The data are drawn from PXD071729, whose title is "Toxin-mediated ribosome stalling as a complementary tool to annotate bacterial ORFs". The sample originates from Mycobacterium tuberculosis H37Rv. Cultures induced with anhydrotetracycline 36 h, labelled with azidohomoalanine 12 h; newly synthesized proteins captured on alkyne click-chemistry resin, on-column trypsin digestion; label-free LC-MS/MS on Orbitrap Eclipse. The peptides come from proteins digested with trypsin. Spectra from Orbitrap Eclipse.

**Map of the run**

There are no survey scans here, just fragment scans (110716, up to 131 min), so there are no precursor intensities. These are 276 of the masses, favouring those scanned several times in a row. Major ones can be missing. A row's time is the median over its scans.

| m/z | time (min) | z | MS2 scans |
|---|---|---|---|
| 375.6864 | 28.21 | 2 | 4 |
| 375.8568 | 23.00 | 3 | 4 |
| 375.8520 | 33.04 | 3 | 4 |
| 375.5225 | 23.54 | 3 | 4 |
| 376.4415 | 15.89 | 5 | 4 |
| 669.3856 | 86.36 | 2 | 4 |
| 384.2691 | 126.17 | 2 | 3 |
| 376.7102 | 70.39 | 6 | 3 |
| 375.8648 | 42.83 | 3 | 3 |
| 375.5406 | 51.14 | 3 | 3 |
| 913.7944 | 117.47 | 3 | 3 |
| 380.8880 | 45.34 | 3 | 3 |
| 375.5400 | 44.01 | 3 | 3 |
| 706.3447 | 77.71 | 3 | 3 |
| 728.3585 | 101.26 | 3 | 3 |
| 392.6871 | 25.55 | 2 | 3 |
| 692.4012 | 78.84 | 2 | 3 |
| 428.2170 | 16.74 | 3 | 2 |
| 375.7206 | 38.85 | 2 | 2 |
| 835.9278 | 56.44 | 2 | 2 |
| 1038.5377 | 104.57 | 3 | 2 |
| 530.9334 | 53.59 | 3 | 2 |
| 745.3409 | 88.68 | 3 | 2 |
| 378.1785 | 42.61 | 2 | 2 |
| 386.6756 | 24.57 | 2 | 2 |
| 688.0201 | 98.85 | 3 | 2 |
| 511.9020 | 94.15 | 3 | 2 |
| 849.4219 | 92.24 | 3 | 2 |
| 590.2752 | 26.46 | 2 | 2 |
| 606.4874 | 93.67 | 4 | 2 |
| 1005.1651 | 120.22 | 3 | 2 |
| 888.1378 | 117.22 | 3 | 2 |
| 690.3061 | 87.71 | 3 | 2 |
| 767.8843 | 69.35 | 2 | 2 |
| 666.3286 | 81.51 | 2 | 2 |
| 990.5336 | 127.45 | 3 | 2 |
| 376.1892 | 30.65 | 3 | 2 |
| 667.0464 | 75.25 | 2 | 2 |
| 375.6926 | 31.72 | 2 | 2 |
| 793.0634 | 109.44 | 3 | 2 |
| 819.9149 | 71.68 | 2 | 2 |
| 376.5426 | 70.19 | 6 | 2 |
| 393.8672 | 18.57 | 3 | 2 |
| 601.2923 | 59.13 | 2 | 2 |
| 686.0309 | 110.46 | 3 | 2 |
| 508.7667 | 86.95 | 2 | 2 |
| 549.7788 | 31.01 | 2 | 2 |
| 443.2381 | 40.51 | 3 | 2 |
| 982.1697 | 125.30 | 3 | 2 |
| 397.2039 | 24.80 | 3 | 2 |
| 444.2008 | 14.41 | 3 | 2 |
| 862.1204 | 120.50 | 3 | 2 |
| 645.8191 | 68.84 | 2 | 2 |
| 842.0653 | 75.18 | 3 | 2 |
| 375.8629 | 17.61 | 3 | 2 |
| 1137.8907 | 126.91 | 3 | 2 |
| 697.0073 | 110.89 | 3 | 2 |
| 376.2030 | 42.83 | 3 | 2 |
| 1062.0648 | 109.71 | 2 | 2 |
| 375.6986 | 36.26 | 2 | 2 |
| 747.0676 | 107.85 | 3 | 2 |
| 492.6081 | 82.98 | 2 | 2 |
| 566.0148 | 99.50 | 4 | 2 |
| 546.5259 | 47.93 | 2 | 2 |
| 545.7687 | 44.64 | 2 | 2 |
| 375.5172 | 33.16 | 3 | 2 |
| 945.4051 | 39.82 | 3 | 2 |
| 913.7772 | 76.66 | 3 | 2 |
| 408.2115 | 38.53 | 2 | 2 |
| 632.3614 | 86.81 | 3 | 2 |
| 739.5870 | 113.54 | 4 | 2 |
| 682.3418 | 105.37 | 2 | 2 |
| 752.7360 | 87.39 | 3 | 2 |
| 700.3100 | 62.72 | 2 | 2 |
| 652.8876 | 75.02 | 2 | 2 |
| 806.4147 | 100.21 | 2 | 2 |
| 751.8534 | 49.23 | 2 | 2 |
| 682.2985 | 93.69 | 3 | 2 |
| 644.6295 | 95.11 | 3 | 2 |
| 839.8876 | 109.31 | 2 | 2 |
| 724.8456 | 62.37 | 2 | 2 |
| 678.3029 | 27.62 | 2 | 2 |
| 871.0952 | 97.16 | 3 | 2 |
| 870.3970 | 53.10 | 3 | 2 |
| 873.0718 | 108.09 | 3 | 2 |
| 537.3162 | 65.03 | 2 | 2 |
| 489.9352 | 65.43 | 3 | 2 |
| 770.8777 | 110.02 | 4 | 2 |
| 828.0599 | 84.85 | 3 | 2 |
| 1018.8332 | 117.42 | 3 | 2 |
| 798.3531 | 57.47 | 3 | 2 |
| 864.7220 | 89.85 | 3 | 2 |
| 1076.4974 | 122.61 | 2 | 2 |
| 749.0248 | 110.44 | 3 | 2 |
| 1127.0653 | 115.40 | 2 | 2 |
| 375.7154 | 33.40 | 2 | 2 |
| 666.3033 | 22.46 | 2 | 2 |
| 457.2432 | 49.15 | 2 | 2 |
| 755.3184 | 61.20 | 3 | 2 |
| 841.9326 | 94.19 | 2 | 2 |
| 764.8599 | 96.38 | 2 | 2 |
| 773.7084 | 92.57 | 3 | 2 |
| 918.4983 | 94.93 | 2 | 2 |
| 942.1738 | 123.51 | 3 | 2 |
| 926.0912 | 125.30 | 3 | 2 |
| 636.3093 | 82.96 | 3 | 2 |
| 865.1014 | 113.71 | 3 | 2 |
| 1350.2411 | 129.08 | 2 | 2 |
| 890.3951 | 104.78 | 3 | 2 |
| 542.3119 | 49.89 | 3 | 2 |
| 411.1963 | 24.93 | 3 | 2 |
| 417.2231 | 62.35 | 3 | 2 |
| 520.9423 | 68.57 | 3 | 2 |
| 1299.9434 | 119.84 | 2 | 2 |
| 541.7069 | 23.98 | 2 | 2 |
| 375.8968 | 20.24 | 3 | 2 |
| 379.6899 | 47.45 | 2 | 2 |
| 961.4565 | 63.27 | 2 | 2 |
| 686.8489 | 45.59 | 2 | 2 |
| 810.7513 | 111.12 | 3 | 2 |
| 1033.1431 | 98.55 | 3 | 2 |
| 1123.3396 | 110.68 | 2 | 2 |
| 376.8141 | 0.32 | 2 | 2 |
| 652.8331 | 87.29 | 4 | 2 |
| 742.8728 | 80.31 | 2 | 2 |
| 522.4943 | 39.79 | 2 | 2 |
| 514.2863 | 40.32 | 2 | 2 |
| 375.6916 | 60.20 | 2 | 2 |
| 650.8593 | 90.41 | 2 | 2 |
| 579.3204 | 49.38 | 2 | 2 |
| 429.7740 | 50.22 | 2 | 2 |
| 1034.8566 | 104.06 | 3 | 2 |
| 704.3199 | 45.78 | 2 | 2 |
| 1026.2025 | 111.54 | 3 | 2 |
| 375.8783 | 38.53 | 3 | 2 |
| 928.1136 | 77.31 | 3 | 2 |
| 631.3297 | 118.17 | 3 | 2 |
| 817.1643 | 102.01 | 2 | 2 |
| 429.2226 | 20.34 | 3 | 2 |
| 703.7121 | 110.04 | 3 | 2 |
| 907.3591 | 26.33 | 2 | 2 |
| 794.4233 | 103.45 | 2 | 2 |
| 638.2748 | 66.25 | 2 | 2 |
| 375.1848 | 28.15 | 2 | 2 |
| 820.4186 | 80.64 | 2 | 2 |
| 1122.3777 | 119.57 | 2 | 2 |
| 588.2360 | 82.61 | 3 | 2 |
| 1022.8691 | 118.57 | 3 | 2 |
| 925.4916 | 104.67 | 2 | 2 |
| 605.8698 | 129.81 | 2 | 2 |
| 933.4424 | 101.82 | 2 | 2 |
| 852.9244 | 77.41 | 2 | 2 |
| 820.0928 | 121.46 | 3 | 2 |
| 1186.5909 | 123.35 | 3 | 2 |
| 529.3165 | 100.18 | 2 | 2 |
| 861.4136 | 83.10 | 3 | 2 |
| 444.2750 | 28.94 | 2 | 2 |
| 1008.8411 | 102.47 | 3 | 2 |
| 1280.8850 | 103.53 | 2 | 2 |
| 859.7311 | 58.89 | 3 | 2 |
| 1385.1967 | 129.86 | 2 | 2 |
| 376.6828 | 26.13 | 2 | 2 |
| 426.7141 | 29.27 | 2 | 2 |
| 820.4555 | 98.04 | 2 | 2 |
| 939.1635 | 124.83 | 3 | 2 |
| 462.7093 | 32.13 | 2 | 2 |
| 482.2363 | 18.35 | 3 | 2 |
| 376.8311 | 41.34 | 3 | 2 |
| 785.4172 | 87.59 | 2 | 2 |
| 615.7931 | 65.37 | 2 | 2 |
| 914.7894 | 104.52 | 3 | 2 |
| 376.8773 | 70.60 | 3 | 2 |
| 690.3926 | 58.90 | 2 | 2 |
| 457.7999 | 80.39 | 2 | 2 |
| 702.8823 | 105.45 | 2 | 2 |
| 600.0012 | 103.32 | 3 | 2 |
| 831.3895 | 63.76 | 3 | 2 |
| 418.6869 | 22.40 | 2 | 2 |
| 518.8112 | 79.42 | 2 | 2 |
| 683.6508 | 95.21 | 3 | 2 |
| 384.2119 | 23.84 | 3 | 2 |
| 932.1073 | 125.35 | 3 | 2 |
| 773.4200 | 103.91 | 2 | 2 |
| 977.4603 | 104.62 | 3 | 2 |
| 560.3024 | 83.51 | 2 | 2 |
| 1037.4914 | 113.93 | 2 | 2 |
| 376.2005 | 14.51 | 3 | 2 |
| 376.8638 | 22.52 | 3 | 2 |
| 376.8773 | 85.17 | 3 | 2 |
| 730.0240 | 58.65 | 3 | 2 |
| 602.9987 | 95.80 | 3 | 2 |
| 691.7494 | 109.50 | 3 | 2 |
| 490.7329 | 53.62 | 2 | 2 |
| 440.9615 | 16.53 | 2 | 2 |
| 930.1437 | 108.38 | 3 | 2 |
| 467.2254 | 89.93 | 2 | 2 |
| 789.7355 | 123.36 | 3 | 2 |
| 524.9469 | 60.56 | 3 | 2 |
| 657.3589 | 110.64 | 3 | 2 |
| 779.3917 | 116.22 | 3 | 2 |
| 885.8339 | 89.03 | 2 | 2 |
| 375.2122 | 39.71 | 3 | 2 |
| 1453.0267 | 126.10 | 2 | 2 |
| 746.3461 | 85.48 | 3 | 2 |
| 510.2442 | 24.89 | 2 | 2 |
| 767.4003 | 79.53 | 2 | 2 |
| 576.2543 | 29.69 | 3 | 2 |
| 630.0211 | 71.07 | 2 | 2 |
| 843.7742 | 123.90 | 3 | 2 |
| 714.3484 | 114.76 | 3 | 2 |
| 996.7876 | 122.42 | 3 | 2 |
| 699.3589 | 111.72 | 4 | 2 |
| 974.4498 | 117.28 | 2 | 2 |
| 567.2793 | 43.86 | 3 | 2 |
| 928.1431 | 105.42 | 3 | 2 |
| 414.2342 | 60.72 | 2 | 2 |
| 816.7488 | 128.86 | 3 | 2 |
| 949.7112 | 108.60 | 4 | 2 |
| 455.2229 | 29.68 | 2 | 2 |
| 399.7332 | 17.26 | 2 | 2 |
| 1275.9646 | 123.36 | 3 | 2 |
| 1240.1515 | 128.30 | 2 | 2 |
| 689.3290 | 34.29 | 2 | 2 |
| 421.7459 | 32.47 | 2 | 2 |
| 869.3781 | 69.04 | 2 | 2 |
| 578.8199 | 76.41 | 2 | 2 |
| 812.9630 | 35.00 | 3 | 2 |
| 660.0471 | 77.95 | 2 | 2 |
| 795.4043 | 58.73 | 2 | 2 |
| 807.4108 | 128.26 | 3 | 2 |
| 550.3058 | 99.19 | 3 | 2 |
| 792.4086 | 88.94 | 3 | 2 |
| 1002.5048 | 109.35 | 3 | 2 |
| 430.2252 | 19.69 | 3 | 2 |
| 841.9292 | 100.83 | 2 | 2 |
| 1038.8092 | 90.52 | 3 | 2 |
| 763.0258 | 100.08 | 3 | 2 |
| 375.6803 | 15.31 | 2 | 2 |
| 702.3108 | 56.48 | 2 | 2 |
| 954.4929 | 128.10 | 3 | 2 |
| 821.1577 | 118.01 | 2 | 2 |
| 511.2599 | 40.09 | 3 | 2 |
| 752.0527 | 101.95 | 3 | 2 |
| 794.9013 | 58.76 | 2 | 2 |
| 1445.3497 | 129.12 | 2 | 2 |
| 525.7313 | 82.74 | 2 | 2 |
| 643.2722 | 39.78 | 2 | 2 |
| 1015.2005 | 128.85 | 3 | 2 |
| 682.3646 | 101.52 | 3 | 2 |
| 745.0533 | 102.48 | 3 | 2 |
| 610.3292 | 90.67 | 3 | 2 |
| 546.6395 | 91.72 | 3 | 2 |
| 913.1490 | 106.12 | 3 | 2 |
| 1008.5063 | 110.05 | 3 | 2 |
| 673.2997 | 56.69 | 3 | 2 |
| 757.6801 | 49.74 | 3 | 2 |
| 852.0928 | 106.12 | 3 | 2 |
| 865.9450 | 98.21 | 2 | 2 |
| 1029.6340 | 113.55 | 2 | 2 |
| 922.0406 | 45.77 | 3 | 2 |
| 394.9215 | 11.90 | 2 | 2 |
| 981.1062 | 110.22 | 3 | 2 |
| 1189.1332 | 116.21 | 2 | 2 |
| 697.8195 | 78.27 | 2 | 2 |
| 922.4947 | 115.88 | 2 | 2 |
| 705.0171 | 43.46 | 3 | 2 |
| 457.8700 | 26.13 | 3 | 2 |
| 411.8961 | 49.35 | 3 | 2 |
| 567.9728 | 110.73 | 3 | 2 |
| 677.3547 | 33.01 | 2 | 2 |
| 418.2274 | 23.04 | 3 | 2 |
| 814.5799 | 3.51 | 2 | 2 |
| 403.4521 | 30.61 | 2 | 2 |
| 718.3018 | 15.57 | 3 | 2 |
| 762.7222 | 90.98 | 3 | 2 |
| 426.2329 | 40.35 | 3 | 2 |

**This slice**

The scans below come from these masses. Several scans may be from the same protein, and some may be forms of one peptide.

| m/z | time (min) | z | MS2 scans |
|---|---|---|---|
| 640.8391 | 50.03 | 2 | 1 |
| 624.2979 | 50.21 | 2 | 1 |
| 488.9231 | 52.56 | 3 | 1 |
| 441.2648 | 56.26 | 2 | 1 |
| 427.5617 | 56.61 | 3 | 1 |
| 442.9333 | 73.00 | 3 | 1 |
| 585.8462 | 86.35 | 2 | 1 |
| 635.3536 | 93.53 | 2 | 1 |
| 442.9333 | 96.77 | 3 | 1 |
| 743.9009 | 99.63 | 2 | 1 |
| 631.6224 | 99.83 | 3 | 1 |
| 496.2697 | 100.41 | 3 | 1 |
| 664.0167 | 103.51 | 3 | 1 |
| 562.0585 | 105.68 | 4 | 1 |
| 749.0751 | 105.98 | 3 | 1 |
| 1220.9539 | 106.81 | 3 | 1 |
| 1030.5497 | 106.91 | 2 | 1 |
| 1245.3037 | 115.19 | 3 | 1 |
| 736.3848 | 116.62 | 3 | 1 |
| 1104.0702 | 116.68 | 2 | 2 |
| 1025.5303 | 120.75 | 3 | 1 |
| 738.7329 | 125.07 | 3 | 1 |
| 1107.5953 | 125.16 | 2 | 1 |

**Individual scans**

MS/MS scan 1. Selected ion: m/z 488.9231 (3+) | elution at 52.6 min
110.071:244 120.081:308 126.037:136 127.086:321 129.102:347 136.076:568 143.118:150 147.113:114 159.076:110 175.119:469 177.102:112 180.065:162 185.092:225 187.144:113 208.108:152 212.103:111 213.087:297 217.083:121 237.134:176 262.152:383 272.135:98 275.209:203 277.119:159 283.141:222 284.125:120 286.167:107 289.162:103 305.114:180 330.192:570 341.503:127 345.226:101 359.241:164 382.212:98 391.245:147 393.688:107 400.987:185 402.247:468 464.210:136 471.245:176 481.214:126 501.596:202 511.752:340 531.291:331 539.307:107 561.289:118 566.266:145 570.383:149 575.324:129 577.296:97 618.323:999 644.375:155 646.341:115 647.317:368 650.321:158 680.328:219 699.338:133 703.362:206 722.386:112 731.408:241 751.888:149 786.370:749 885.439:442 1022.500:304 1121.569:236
What each peak is: none made
Top hit: unassigned
Some peaks fit a peptide that may have been co-isolated: VAPDAPNAVVHVSC(cam)GHVAR/4 at m/z 489.75, with y1 175.119, y3 345.226, y5 539.307, y6 699.338, y7 786.370, y8 885.439, y9 1022.500, y10 1121.569

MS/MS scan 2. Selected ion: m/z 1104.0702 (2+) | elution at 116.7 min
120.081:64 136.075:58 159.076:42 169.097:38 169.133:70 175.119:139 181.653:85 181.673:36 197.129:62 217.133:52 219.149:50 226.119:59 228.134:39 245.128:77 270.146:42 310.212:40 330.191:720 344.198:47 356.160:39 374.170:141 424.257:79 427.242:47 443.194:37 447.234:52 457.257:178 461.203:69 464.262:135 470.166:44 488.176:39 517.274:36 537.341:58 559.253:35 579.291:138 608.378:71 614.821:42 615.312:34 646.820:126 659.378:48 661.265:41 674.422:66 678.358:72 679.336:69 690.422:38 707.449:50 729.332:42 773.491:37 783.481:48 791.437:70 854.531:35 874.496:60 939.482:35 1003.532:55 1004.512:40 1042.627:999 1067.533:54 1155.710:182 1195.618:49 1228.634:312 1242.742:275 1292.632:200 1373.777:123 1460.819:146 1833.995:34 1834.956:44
What each peak is:
- 120.081: immonium F
- 159.076: b2
- 175.119: y1
- 245.128: a3
- 270.146: int PAT
- 356.160: b4-H2O
- 374.170: b4
- 461.203: int PFES
- 674.422: y6
- 729.332: b7-H2O
- 773.491: y7
- 1042.627: y10
- 1155.710: y11
- 1242.742: y12
- 1373.777: y13
- 1460.819: y14
- 1833.995: y17
Top hit: SANTPFESMSLPATVTATLLR
Conf.: very high
Protein: Dihydroorotase (pyrC, P9WHL3)

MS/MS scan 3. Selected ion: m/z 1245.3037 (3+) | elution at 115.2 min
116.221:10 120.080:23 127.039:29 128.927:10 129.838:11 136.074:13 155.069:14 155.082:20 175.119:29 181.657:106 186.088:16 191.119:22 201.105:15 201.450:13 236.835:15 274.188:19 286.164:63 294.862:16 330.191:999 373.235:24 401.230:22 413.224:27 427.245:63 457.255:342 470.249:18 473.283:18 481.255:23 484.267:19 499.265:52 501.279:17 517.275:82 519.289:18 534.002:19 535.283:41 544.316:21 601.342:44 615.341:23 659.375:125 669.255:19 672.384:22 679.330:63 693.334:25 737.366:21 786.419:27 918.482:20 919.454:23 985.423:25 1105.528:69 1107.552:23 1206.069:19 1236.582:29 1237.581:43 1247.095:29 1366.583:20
What each peak is:
- 175.119: y1
- 186.088: b2
- 274.188: y2
- 473.283: y4
- 517.275: b10++
- 544.316: y5
- 601.342: y6
- 615.341: b12++
- 672.384: y7
- 786.419: y8
- 1105.528: y11
- 1236.582: y12
- 1237.581: y12 iso1
Top hit: GQQVGLVDVHPVGAVTVGLAGAELTEMGMMNAGAAQVR
Conf.: high
Protein: Dihydroorotase (pyrC, P9WHL3)

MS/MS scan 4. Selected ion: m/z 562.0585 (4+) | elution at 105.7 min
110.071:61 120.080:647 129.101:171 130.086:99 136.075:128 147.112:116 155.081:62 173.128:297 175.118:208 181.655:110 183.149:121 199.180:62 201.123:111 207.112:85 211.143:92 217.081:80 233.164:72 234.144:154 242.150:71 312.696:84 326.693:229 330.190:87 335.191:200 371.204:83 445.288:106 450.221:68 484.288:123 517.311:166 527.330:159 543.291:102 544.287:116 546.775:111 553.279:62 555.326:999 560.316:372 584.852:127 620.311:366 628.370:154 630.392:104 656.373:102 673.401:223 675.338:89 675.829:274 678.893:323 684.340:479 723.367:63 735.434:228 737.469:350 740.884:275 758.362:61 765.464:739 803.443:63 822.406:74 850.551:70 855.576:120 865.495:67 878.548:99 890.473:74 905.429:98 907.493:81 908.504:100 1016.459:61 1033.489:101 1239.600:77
What each peak is:
- 120.080: b2-NH3++
- 129.101: y1-H2O
- 130.086: y1-NH3
- 147.112: y1
- 183.149: int PL-CO
- 211.143: int PL
- 217.081: int DT
- 234.144: y2
- 242.150: int LQ
- 326.693: b6++
- 335.191: y3
- 371.204: b3
- 450.221: y4
- 484.288: b4
- 527.330: a5
- 546.775: y9++
- 555.326: b5
- 620.311: y10++
- 675.338: y11-H2O++
- 675.829: y11-NH3++
- 684.340: y11++
- 737.469: a7
- 740.884: y12++
- 765.464: b7
- 822.406: y7
- 850.551: a8
- 878.548: b8
Top hit: VRDLAPLLQFNRPQFDTSK
Conf.: very high
Protein: Putative L-lactate dehydrogenase (lldD, P9WND5)

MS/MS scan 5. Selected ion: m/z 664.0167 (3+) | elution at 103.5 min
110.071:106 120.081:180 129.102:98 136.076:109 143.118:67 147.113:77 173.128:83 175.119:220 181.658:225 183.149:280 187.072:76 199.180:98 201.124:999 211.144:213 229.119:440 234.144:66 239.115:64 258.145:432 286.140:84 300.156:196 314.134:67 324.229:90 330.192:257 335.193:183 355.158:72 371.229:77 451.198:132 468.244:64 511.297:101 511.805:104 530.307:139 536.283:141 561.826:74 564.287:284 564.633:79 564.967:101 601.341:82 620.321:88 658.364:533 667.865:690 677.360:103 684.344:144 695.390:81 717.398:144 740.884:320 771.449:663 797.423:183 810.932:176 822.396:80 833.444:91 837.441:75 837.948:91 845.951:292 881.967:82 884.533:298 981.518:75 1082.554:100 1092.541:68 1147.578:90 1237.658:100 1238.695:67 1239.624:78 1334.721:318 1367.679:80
Relative to scan 4, the neutral mass is about 255.18 Da lighter. Recurring here: that scan's y1, y2, y3, y7, y10++, y11++ and y12++. Moved by the same mass: scan 4's b4 to 229.119 (b2 here), b5 to 300.156 (b3 here).
What each peak is:
- 120.081: immonium F
- 129.102: y1-H2O
- 147.113: y1
- 201.124: a2
- 229.119: b2
- 234.144: y2
- 300.156: b3
- 324.229: int PLL
- 335.193: y3
- 620.321: y10++
- 684.344: y11++
- 740.884: y12++
- 797.423: y13++
- 822.396: y7
- 837.441: y14-NH3++
- 837.948: y14-NH3++ iso1
- 845.951: y14++
- 1092.541: y9
- 1239.624: y10
- 1367.679: y11
Top hit: DLAPLLQFNRPQFDTSK
Conf.: very high
Protein: Putative L-lactate dehydrogenase (lldD, P9WND5)
Looks chimeric with: SGLLDAVPDTHLLGAGAINR/3 at m/z 664.03, with y1 175.119, b3 258.145, b4 371.229, y5 530.307, y6 601.341, y7 658.364, y8 771.449, y9 884.533, y13 1334.721

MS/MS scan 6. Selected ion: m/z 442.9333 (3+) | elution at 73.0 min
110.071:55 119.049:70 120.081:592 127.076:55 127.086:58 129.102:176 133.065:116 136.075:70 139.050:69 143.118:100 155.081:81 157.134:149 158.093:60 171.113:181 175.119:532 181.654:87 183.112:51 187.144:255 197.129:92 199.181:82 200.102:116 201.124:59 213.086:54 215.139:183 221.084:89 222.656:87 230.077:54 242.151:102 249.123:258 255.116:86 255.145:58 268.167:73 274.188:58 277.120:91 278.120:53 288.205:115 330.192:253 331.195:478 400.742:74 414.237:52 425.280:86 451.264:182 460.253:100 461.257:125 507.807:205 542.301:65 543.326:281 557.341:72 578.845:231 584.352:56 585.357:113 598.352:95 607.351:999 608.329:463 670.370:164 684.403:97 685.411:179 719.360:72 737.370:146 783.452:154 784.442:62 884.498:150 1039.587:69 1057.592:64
What each peak is:
- 143.118: a2
- 158.093: y1-NH3
- 171.113: b2
- 175.119: y1
- 200.102: int GAA
- 222.656: y3++
- 242.151: b3
- 400.742: y6++
- 451.264: y7++
- 507.807: y8++
- 542.301: y4-NH3
- 543.326: y9++
- 578.845: y10++
- 598.352: y11-H2O++
- 607.351: y11++
- 670.370: y5-NH3
- 783.452: y6-NH3
- 884.498: y7-NH3
Top hit: LGAALTIQDLRR
Conf.: very high
Protein: Putative L-lactate dehydrogenase (lldD, P9WND5)

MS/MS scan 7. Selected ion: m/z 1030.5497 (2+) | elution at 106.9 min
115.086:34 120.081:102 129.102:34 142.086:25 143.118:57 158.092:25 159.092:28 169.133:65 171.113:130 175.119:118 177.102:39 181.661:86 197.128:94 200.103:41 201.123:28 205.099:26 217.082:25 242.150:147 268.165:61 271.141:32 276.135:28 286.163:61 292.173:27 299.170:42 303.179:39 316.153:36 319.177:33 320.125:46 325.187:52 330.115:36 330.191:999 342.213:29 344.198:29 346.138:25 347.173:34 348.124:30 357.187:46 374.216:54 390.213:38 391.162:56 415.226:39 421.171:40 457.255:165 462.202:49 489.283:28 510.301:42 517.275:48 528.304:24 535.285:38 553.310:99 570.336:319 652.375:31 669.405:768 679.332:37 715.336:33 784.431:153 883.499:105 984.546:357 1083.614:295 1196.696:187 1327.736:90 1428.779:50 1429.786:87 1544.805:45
What each peak is:
- 120.081: immonium F
- 143.118: a2
- 158.092: y1-NH3
- 169.133: int VP-CO
- 171.113: b2
- 175.119: y1
- 177.102: int GF-CO
- 197.128: int VP
- 200.103: int AAG
- 201.123: int VT
- 205.099: int GF
- 217.082: int DT
- 242.150: b3
- 268.165: int PVA
- 271.141: int AAAG
- 276.135: int AGF
- 299.170: int VAGA
- 303.179: y3
- 320.125: int GFD
- 325.187: int PVAG
- 344.198: int MLV
- 347.173: int AAGF
- 348.124: int DTM
- 357.187: y4-NH3
- 374.216: y4
- 391.162: int AGFD
- 421.171: int GFDT
- 489.283: a6
- 517.275: b6
- 553.310: y6-NH3
- 570.336: y6
- 652.375: y7-NH3
- 669.405: y7
- 715.336: b8-H2O
- 784.431: y8
- 883.499: y9
- 984.546: y10
- 1083.614: y11
- 1196.696: y12
- 1327.736: y13
- 1428.779: y14
- 1429.786: y14 iso1
Top hit: VAAAGFDTMLVTVDVPVAGAR
Conf.: very high
Protein: Putative L-lactate dehydrogenase (lldD, P9WND5)

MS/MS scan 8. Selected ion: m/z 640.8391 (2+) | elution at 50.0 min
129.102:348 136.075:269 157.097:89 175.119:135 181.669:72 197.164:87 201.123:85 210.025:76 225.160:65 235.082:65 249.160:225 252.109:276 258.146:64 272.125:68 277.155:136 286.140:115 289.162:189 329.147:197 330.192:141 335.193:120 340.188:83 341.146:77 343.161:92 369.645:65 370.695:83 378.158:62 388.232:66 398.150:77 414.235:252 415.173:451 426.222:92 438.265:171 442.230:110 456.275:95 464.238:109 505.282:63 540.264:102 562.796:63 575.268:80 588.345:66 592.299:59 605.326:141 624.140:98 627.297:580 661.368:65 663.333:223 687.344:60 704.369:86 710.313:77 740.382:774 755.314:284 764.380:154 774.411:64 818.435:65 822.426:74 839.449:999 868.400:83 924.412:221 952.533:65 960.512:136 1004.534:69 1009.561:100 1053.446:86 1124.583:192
What each peak is:
- 129.102: a2
- 157.097: b2
- 175.119: y1
- 201.123: int LS
- 272.125: b3
- 286.140: int DGI
- 289.162: y3
- 329.147: b4
- 370.695: y7++
- 414.235: a5
- 426.222: y4
- 442.230: b5
- 505.282: y10++
- 540.264: y5
- 562.796: y11++
- 627.297: y6
- 740.382: y7
- 822.426: y8-NH3
- 839.449: y8
- 952.533: y9
- 1009.561: y10
- 1124.583: y11
Top hit: GVDGIVLSNHGGR
Conf.: very high
Protein: Putative L-lactate dehydrogenase (lldD, P9WND5)
Looks chimeric with: NHYPQDLEC(cam)TAQESTK/3 at m/z 640.95, with b2 252.109, y3 335.193, b3 415.173, y4 464.238, y5 592.299, y6 663.333, b6 755.314, y7 764.380, b7 868.400, y8 924.412

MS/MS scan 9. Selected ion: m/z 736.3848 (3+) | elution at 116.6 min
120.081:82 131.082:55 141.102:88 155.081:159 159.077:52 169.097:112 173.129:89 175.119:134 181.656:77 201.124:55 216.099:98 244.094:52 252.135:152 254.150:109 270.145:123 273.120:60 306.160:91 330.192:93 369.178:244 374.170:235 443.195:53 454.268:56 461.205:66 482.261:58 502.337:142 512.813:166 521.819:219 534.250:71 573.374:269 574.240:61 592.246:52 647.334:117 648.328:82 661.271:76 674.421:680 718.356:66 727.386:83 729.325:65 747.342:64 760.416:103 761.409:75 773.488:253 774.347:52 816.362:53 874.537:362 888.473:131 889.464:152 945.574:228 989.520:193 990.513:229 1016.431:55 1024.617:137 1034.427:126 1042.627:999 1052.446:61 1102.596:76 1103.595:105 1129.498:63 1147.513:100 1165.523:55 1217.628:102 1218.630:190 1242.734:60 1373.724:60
The same neutral mass as scan 2, at another charge and at about the same time. Shared peaks include that scan's b2, b4, y1, y6, y7, y10 and y12.
What each peak is:
- 120.081: immonium F
- 131.082: a2
- 141.102: int PA-CO
- 159.077: b2
- 169.097: int PA
- 173.129: int SL-CO
- 175.119: y1
- 201.124: int SL
- 216.099: int NT
- 252.135: int PAT-H2O
- 270.145: int PAT
- 273.120: b3
- 374.170: b4
- 461.205: int PFES
- 502.337: y4
- 512.813: y10-H2O++
- 521.819: y10++
- 573.374: y5
- 592.246: int PFESM
- 674.421: y6
- 729.325: b7-H2O
- 773.488: y7
- 816.362: b8-H2O
- 874.537: y8
- 945.574: y9
- 1024.617: y10-H2O
- 1034.427: b10-H2O
- 1042.627: y10
- 1052.446: b10
- 1147.513: b11-H2O
- 1165.523: b11
- 1242.734: y12
Top hit: SANTPFESMSLPATVTATLLR
Conf.: very high
Protein: Dihydroorotase (pyrC, P9WHL3)

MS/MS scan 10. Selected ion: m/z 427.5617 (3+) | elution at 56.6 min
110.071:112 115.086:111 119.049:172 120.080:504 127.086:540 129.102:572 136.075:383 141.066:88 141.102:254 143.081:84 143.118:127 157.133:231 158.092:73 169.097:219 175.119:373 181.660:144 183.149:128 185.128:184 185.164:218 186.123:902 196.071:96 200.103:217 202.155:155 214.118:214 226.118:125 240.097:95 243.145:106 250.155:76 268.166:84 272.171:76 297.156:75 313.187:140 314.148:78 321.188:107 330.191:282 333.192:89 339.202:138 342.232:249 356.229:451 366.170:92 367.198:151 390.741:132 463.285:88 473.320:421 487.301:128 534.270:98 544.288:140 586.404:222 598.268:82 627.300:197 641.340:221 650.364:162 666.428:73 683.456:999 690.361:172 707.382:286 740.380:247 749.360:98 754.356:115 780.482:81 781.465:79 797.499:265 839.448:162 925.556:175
The same neutral mass as scan 8, at another charge, but 7 min later. Recurring here: that scan's y1, y6, y7 and y8.
What each peak is:
- 110.071: immonium H
- 129.102: a2
- 158.092: y1-NH3
- 175.119: y1
- 314.148: y6++
- 627.300: y6
- 740.380: y7
- 839.448: y8
Top hit: GVDGIVLSNHGGR
Conf.: high
Protein: Putative L-lactate dehydrogenase (lldD, P9WND5)

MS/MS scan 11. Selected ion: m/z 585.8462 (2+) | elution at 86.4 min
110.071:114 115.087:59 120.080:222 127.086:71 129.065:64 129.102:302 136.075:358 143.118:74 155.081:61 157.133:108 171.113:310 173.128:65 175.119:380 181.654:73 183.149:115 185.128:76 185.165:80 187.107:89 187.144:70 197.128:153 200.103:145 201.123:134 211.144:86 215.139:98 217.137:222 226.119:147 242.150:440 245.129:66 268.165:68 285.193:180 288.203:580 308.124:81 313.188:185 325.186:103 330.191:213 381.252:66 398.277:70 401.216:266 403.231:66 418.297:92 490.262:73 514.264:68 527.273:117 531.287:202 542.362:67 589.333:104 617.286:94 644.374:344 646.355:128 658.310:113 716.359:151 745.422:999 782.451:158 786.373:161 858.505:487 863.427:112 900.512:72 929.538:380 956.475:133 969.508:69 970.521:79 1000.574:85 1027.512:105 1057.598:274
Against scan 6, the neutral mass is about 156.10 Da lighter. The peaks in common include that scan's b2, b3 and y1.
What each peak is:
- 129.065: int GA
- 143.118: a2
- 157.133: int AL-CO
- 171.113: b2
- 175.119: y1
- 185.128: int AL
- 187.144: int LT-CO
- 197.128: int LT-H2O
- 200.103: int GAA
- 215.139: int LT
- 242.150: b3
- 285.193: a4
- 288.203: y2
- 313.188: b4
- 403.231: y3
- 514.264: y4-NH3
- 531.287: y4
- 644.374: y5
- 745.422: y6
- 858.505: y7
- 929.538: y8
- 1000.574: y9
- 1057.598: y10
Top hit: LGAALTIQDLR
Conf.: very high
Protein: Putative L-lactate dehydrogenase (lldD, P9WND5)
Looks chimeric with: MLEVEQAGIQMAGHSR/3 at m/z 586.29, with b2 245.129, y6 658.310, y7 786.373, y9 956.475, y10 1027.512

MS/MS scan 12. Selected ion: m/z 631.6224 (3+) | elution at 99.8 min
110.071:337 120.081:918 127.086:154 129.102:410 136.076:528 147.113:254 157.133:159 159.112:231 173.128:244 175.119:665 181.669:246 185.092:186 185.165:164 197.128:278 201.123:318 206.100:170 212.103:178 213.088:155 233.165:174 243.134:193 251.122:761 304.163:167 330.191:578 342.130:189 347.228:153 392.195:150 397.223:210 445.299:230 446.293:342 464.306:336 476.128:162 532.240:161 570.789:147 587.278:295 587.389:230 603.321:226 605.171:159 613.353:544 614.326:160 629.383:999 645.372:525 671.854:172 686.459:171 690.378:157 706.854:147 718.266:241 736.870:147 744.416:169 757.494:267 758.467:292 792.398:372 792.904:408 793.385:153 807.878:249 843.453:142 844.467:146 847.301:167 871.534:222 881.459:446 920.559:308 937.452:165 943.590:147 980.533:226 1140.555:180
What each peak is:
- 110.071: immonium H
- 120.081: immonium F
- 175.119: y1
- 251.122: a2
- 570.789: y9++
- 629.383: y5
- 744.416: y6
- 881.459: y7
- 980.533: y8
- 1140.555: y9
Top hit: MFSDDGVC(cam)VHDPLIMR isolated at M+1
Conf.: high
Protein: Dihydroorotase (pyrC, P9WHL3)

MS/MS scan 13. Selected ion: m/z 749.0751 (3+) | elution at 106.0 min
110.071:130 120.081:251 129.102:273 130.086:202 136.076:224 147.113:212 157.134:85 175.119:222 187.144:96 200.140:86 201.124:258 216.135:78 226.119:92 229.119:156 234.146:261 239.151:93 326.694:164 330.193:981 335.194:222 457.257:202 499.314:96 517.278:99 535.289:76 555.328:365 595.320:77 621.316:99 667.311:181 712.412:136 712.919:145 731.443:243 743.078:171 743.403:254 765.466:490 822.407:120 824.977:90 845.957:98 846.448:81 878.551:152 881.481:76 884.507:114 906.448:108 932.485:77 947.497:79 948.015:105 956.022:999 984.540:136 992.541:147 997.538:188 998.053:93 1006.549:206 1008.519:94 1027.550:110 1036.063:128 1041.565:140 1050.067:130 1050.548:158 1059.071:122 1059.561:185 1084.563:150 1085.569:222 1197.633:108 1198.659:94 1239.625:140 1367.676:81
Same neutral mass as scan 4, in a different charge state and at about the same time. The peaks in common include scan 4's b5, b6++, b7, b8, y1, y2, y3 and y7.
What each peak is:
- 120.081: b2-NH3++
- 129.102: y1-H2O
- 130.086: y1-NH3
- 147.113: y1
- 201.124: int DL-CO
- 216.135: y2-H2O
- 226.119: int PQ
- 229.119: int DL
- 234.146: y2
- 239.151: b2-NH3
- 326.694: b6++
- 335.194: y3
- 555.328: b5
- 712.412: b12++
- 712.919: b12++ iso1
- 743.078: p-H2O+++
- 743.403: p-NH3+++
- 765.466: b7
- 822.407: y7
- 824.977: b14++
- 845.957: y14++
- 878.551: b8
- 881.481: y15++
- 947.497: b16-NH3++
- 956.022: b16++
- 997.538: b17-H2O++
- 1006.549: b17++
- 1041.565: b18-NH3++
- 1050.067: b18++
- 1239.625: y10
- 1367.676: y11
Top hit: VRDLAPLLQFNRPQFDTSK
Conf.: very high
Protein: Putative L-lactate dehydrogenase (lldD, P9WND5)

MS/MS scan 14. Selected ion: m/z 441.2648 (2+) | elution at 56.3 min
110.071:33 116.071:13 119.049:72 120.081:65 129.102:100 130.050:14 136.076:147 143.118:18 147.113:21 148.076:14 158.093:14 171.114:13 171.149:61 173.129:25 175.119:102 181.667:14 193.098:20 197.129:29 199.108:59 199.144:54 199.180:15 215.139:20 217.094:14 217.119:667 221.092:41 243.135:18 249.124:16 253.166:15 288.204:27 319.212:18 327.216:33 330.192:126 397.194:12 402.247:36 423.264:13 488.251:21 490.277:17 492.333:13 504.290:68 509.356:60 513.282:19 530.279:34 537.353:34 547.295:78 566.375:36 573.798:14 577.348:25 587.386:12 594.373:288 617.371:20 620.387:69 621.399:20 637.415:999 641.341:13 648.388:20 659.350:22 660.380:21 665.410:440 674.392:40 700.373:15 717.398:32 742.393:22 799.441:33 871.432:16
What each peak is:
- 199.108: y2-H2O
- 217.119: y2
- 253.166: b2-NH3
- 327.216: b3
- 509.356: a5
- 537.353: b5
- 566.375: a6
- 577.348: b6-NH3
- 594.373: b6
- 637.415: a7
- 648.388: b7-NH3
- 665.410: b7
Top hit: RLGPIGAPT
Conf.: very high
Protein: Putative L-lactate dehydrogenase (lldD, P9WND5)

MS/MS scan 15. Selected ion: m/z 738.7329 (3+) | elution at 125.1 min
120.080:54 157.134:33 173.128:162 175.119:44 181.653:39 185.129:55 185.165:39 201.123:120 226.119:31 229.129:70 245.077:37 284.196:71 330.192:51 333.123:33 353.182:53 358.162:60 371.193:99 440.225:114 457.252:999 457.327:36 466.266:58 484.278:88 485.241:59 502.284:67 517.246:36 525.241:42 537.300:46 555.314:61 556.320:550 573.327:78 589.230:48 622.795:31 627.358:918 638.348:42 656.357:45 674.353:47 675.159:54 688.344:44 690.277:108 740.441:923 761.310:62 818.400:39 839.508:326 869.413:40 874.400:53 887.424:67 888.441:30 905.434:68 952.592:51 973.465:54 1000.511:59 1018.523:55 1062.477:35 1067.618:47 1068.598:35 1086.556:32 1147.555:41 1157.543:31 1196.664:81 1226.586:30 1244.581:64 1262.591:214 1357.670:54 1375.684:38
What each peak is:
- 157.134: int LA-CO
- 173.128: a2
- 175.119: y1
- 185.129: int LA
- 201.123: b2
- 226.119: int PQ
- 229.129: y4++
- 245.077: int ED
- 284.196: int VIA
- 333.123: int ATC(cam)
- 358.162: int IED
- 371.193: b4-H2O
- 440.225: y4-NH3
- 457.252: y4
- 484.278: b5-H2O
- 502.284: b5
- 555.314: b6-H2O
- 556.320: y5
- 573.327: b6
- 627.358: y6
- 656.357: b7-H2O
- 740.441: y7
- 839.508: y8
- 887.424: b9-H2O
- 905.434: b9
- 952.592: y9
- 1000.511: b10-H2O
- 1018.523: b10
- 1067.618: y10
- 1147.555: b11
- 1196.664: y11
- 1244.581: b12-H2O
- 1262.591: b12
- 1357.670: b13-H2O
- 1375.684: b13
Top hit: SLSTLATC(cam)AIEDLVIAVPQGR
Conf.: very high
Protein: Putative L-lactate dehydrogenase (lldD, P9WND5)

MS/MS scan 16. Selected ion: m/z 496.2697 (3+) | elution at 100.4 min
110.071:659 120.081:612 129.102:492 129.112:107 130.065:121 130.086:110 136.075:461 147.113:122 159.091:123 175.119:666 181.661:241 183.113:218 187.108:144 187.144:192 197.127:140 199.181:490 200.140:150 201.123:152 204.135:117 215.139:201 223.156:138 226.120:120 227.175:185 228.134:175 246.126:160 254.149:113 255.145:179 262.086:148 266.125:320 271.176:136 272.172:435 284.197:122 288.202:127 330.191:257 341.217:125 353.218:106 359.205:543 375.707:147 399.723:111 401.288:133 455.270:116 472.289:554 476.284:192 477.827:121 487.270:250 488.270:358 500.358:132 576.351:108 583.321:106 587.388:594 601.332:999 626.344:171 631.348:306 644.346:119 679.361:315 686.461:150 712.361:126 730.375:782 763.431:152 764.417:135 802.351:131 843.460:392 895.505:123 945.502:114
What each peak is:
- 175.119: y1
- 199.181: a2
- 227.175: b2
- 228.134: y4-NH3++
- 255.145: y2-NH3
- 272.172: y2
- 284.197: b3
- 359.205: y3
- 472.289: y4
- 583.321: y5-H2O
- 601.332: y5
- 644.346: b6
- 712.361: y6-H2O
- 730.375: y6
- 843.460: y7
Top hit: LLGVTC(cam)LEELSPR
Conf.: very high
Protein: Putative L-lactate dehydrogenase (lldD, P9WND5)

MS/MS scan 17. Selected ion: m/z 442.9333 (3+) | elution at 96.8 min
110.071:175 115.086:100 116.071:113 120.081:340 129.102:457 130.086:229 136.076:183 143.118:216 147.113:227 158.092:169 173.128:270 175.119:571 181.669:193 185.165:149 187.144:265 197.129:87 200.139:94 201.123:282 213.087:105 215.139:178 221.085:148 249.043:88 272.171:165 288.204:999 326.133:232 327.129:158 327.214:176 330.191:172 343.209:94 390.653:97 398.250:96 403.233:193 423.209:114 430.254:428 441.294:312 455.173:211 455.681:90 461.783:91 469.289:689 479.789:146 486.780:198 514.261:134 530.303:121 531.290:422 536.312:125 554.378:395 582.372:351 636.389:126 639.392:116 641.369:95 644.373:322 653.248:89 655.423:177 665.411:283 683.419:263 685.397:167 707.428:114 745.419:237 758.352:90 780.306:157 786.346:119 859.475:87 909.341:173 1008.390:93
Relative to scan 11, this peptide measures about 156.10 Da heavier. Recurring here: that scan's y1, y2, y3, y4, y5 and y6. Moved by the same mass: scan 11's b2 to 327.214 (b3 here), b3 to 398.250 (b4 here), b4 to 469.289 (b5 here).
What each peak is:
- 158.092: y1-NH3
- 175.119: y1
- 288.204: y2
- 327.214: b3
- 398.250: b4
- 403.233: y3
- 441.294: a5
- 469.289: b5
- 514.261: y4-NH3
- 531.290: y4
- 554.378: a6
- 582.372: b6
- 644.373: y5
- 655.423: a7
- 665.411: b7-H2O
- 683.419: b7
- 745.419: y6
Top hit: RLGAALTIQDLR
Conf.: very high
Protein: Putative L-lactate dehydrogenase (lldD, P9WND5)

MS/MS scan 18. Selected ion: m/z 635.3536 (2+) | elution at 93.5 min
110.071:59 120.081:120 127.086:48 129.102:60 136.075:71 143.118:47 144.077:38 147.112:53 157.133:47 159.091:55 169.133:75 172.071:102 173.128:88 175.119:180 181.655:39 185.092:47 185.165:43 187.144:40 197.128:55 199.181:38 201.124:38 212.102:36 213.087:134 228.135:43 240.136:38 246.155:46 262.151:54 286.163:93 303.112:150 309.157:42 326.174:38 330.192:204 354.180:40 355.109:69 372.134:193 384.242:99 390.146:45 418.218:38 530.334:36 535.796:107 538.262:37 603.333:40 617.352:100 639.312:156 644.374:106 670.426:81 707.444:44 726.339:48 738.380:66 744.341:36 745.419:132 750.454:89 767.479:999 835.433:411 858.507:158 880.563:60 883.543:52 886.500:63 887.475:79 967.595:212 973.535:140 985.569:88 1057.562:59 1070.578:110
What each peak is:
- 144.077: a2
- 172.071: b2
- 175.119: y1
- 303.112: b3
- 372.134: b4-H2O
- 384.242: y7++
- 390.146: b4
- 670.426: y6
- 750.454: y7-NH3
- 767.479: y7
- 880.563: y8
- 967.595: y9
Top hit: NGMSIPPALTLR
Conf.: very high
Protein: Putative L-lactate dehydrogenase (lldD, P9WND5)

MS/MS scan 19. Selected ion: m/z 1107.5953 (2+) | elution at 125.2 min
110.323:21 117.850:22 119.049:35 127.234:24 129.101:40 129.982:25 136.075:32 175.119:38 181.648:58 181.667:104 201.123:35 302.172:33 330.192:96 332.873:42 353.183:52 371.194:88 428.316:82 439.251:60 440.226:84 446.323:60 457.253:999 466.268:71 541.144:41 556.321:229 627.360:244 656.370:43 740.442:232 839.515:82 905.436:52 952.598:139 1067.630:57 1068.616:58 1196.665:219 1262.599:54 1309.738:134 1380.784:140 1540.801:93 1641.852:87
Same neutral mass as scan 15, in a different charge state and at about the same time. Recurring here: that scan's y4, y5, y6, y7, y8, y9, y10 and y11.
What each peak is:
- 175.119: y1
- 201.123: b2
- 302.172: int LST
- 371.194: b4-H2O
- 440.226: y4-NH3
- 457.253: y4
- 556.321: y5
- 627.360: y6
- 656.370: b7-H2O
- 740.442: y7
- 839.515: y8
- 905.436: b9
- 952.598: y9
- 1067.630: y10
- 1196.665: y11
- 1262.599: b12
- 1309.738: y12
- 1380.784: y13
- 1540.801: y14
- 1641.852: y15
Top hit: SLSTLATC(cam)AIEDLVIAVPQGR
Conf.: very high
Protein: Putative L-lactate dehydrogenase (lldD, P9WND5)

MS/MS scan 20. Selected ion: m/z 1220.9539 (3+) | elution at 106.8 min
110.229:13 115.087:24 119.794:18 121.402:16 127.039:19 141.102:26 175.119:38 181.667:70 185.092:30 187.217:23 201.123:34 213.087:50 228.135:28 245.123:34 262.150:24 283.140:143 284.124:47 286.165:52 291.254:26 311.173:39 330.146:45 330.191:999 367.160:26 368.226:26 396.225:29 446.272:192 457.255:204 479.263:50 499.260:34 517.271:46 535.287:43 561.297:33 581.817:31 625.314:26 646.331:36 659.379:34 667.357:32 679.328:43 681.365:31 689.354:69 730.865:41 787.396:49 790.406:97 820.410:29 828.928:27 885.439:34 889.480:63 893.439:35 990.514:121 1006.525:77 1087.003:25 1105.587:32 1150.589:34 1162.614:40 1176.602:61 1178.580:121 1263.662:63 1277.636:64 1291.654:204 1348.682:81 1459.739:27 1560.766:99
What each peak is:
- 175.119: y1
- 245.123: y2-NH3
- 262.150: y2
- 283.140: int PAN
- 284.124: int GEP
- 396.225: int PANL
- 446.272: y4
- 561.297: y5
- 581.817: b11++
- 625.314: int PLEVGE
- 646.331: b12++
- 667.357: b6
- 689.354: y7
- 787.396: b15++
- 790.406: y8
- 889.480: y9
- 990.514: y10
- 1006.525: b9
- 1105.587: b10
- 1162.614: b11
- 1176.602: y11
- 1263.662: a12
- 1277.636: y12
- 1291.654: b12
- 1348.682: y13
- 1459.739: b14
- 1560.766: y15
Top hit: LPDQGRPLEVGEPANLTVVDPDATWTVTGADLASR
Conf.: very high
Protein: Dihydroorotase (pyrC, P9WHL3)

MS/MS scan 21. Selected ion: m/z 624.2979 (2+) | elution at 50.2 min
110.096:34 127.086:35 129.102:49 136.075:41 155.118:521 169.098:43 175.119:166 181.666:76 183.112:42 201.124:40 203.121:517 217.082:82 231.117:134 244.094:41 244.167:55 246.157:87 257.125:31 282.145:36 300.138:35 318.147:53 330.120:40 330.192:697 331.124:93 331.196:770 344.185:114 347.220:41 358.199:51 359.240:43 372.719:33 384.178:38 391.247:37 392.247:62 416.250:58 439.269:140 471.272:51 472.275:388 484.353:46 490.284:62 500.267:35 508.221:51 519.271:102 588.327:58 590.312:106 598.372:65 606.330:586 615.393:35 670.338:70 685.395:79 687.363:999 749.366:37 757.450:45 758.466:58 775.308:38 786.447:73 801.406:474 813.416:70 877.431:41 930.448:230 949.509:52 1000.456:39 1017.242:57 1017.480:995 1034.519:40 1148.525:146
What each peak is:
- 169.098: int PA
- 175.119: y1
- 203.121: a2
- 217.082: int SE
- 231.117: b2
- 244.094: int EN
- 246.157: y2
- 300.138: b3-H2O
- 318.147: b3
- 331.124: int SEN
- 344.185: y6++
- 359.240: y3
- 519.271: y4
- 590.312: y5
- 670.338: y6-NH3
- 687.363: y6
- 801.406: y7
- 930.448: y8
- 1000.456: y9-NH3
- 1017.480: y9
- 1148.525: y10
Top hit: VMSENPAC(cam)IAR
Conf.: very high
Protein: Dihydroorotase (pyrC, P9WHL3)

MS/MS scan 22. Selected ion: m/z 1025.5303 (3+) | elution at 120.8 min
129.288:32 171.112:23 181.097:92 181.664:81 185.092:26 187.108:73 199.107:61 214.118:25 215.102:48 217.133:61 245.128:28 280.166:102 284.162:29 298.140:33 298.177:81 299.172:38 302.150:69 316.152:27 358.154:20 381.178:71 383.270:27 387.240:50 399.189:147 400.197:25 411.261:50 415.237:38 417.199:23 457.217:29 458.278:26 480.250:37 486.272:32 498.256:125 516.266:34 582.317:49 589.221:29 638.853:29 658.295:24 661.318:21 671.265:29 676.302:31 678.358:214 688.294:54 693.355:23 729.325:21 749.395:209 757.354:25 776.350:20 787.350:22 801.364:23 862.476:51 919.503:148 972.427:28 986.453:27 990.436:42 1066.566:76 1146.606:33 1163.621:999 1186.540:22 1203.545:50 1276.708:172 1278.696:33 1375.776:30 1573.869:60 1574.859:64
What each peak is:
- 171.112: int LG
- 181.097: int PT-H2O
- 187.108: a2
- 199.107: int PT
- 214.118: int NV
- 215.102: b2
- 217.133: int PF-CO
- 245.128: int PF
- 280.166: int PTV-H2O
- 298.140: b3-H2O
- 298.177: int PTV
- 299.172: int LGQ
- 302.150: int PFG
- 316.152: b3
- 358.154: int GWN
- 399.189: b4-H2O
- 400.197: int WNV
- 411.261: int PTVL
- 415.237: int LPFG
- 417.199: b4
- 457.217: int GWNV
- 480.250: y4
- 486.272: int PFGIA
- 498.256: b5-H2O
- 516.266: b5
- 582.317: y11++
- 638.853: y12++
- 658.295: b6-H2O
- 676.302: b6
- 678.358: y6
- 729.325: b7-H2O
- 749.395: y7
- 862.476: y8
- 919.503: y9
- 972.427: b9-H2O
- 990.436: b9
- 1066.566: y10
- 1146.606: y11-NH3
- 1163.621: y11
- 1203.545: b11
- 1276.708: y12
- 1375.776: y13
- 1573.869: y15
- 1574.859: y15 iso1
Top hit: DVTTVC(cam)AGWNVLGQPTVLPFGIAPTGFTR
Conf.: very high
Protein: Putative L-lactate dehydrogenase (lldD, P9WND5)

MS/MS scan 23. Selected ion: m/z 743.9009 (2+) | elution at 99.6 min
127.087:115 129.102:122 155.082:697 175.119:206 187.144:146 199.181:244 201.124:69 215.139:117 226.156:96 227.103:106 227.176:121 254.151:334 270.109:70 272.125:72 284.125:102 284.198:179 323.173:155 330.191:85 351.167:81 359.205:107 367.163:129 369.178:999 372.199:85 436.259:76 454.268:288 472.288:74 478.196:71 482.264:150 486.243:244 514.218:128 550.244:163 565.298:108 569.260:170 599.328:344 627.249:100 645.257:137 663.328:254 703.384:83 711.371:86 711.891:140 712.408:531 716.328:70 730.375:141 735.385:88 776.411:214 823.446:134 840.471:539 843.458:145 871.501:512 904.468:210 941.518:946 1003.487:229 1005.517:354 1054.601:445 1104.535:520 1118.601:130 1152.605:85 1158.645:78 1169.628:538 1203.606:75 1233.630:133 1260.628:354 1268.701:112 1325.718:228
The same neutral mass as scan 16, at another charge. Shared peaks include scan 16's b2, b3, y1, y3, y4, y6 and y7.
What each peak is:
- 175.119: y1
- 199.181: a2
- 227.176: b2
- 284.198: b3
- 359.205: y3
- 472.288: y4
- 730.375: y6
- 735.385: p-NH3++
- 843.458: y7
- 1003.487: y8
- 1104.535: y9
- 1203.606: y10
- 1260.628: y11
Top hit: LLGVTC(cam)LEELSPR
Conf.: very high
Protein: Putative L-lactate dehydrogenase (lldD, P9WND5)

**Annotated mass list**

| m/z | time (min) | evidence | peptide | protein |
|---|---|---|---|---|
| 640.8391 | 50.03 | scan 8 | GVDGIVLSNHGGR | lldD |
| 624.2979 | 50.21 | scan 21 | VMSENPAC(cam)IAR | pyrC |
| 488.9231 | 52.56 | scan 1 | unknown | - |
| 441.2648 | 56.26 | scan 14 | RLGPIGAPT | lldD |
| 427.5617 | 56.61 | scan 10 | GVDGIVLSNHGGR | lldD |
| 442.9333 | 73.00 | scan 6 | LGAALTIQDLRR | lldD |
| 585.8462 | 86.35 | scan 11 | LGAALTIQDLR | lldD |
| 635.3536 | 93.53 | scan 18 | NGMSIPPALTLR | lldD |
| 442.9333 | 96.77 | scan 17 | RLGAALTIQDLR | lldD |
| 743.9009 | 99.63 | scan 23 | LLGVTC(cam)LEELSPR | lldD |
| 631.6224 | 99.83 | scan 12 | MFSDDGVC(cam)VHDPLIMR isolated at M+1 | pyrC |
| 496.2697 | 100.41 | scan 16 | LLGVTC(cam)LEELSPR | lldD |
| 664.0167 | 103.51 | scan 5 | DLAPLLQFNRPQFDTSK | lldD |
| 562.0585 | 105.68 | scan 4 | VRDLAPLLQFNRPQFDTSK | lldD |
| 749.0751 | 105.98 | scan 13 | VRDLAPLLQFNRPQFDTSK | lldD |
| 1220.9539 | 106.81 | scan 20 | LPDQGRPLEVGEPANLTVVDPDATWTVTGADLASR | pyrC |
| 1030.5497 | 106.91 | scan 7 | VAAAGFDTMLVTVDVPVAGAR | lldD |
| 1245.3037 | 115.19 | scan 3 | GQQVGLVDVHPVGAVTVGLAGAELTEMGMMNAGAAQVR | pyrC |
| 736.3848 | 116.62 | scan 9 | SANTPFESMSLPATVTATLLR | pyrC |
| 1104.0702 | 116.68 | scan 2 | SANTPFESMSLPATVTATLLR | pyrC |
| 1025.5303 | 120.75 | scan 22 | DVTTVC(cam)AGWNVLGQPTVLPFGIAPTGFTR | lldD |
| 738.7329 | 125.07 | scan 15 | SLSTLATC(cam)AIEDLVIAVPQGR | lldD |
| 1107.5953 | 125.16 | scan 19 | SLSTLATC(cam)AIEDLVIAVPQGR | lldD |

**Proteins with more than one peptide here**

- Scans 2, 3, 9, 12, 20 and 21: 5 peptides of Dihydroorotase (pyrC, P9WHL3). These scans cover residues 109-162 and 352-418 of its 430 residues.
- Scans 4, 5, 6, 7, 8, 10, 11, 13, 14, 15, 16, 17, 18, 19, 22 and 23: 12 peptides of Putative L-lactate dehydrogenase (lldD, P9WND5). These scans cover residues 10-28, 30-42, 85-113, 135-155, 176-196, 202-213, 292-304, 387-399 and 406-414 of its 414 residues.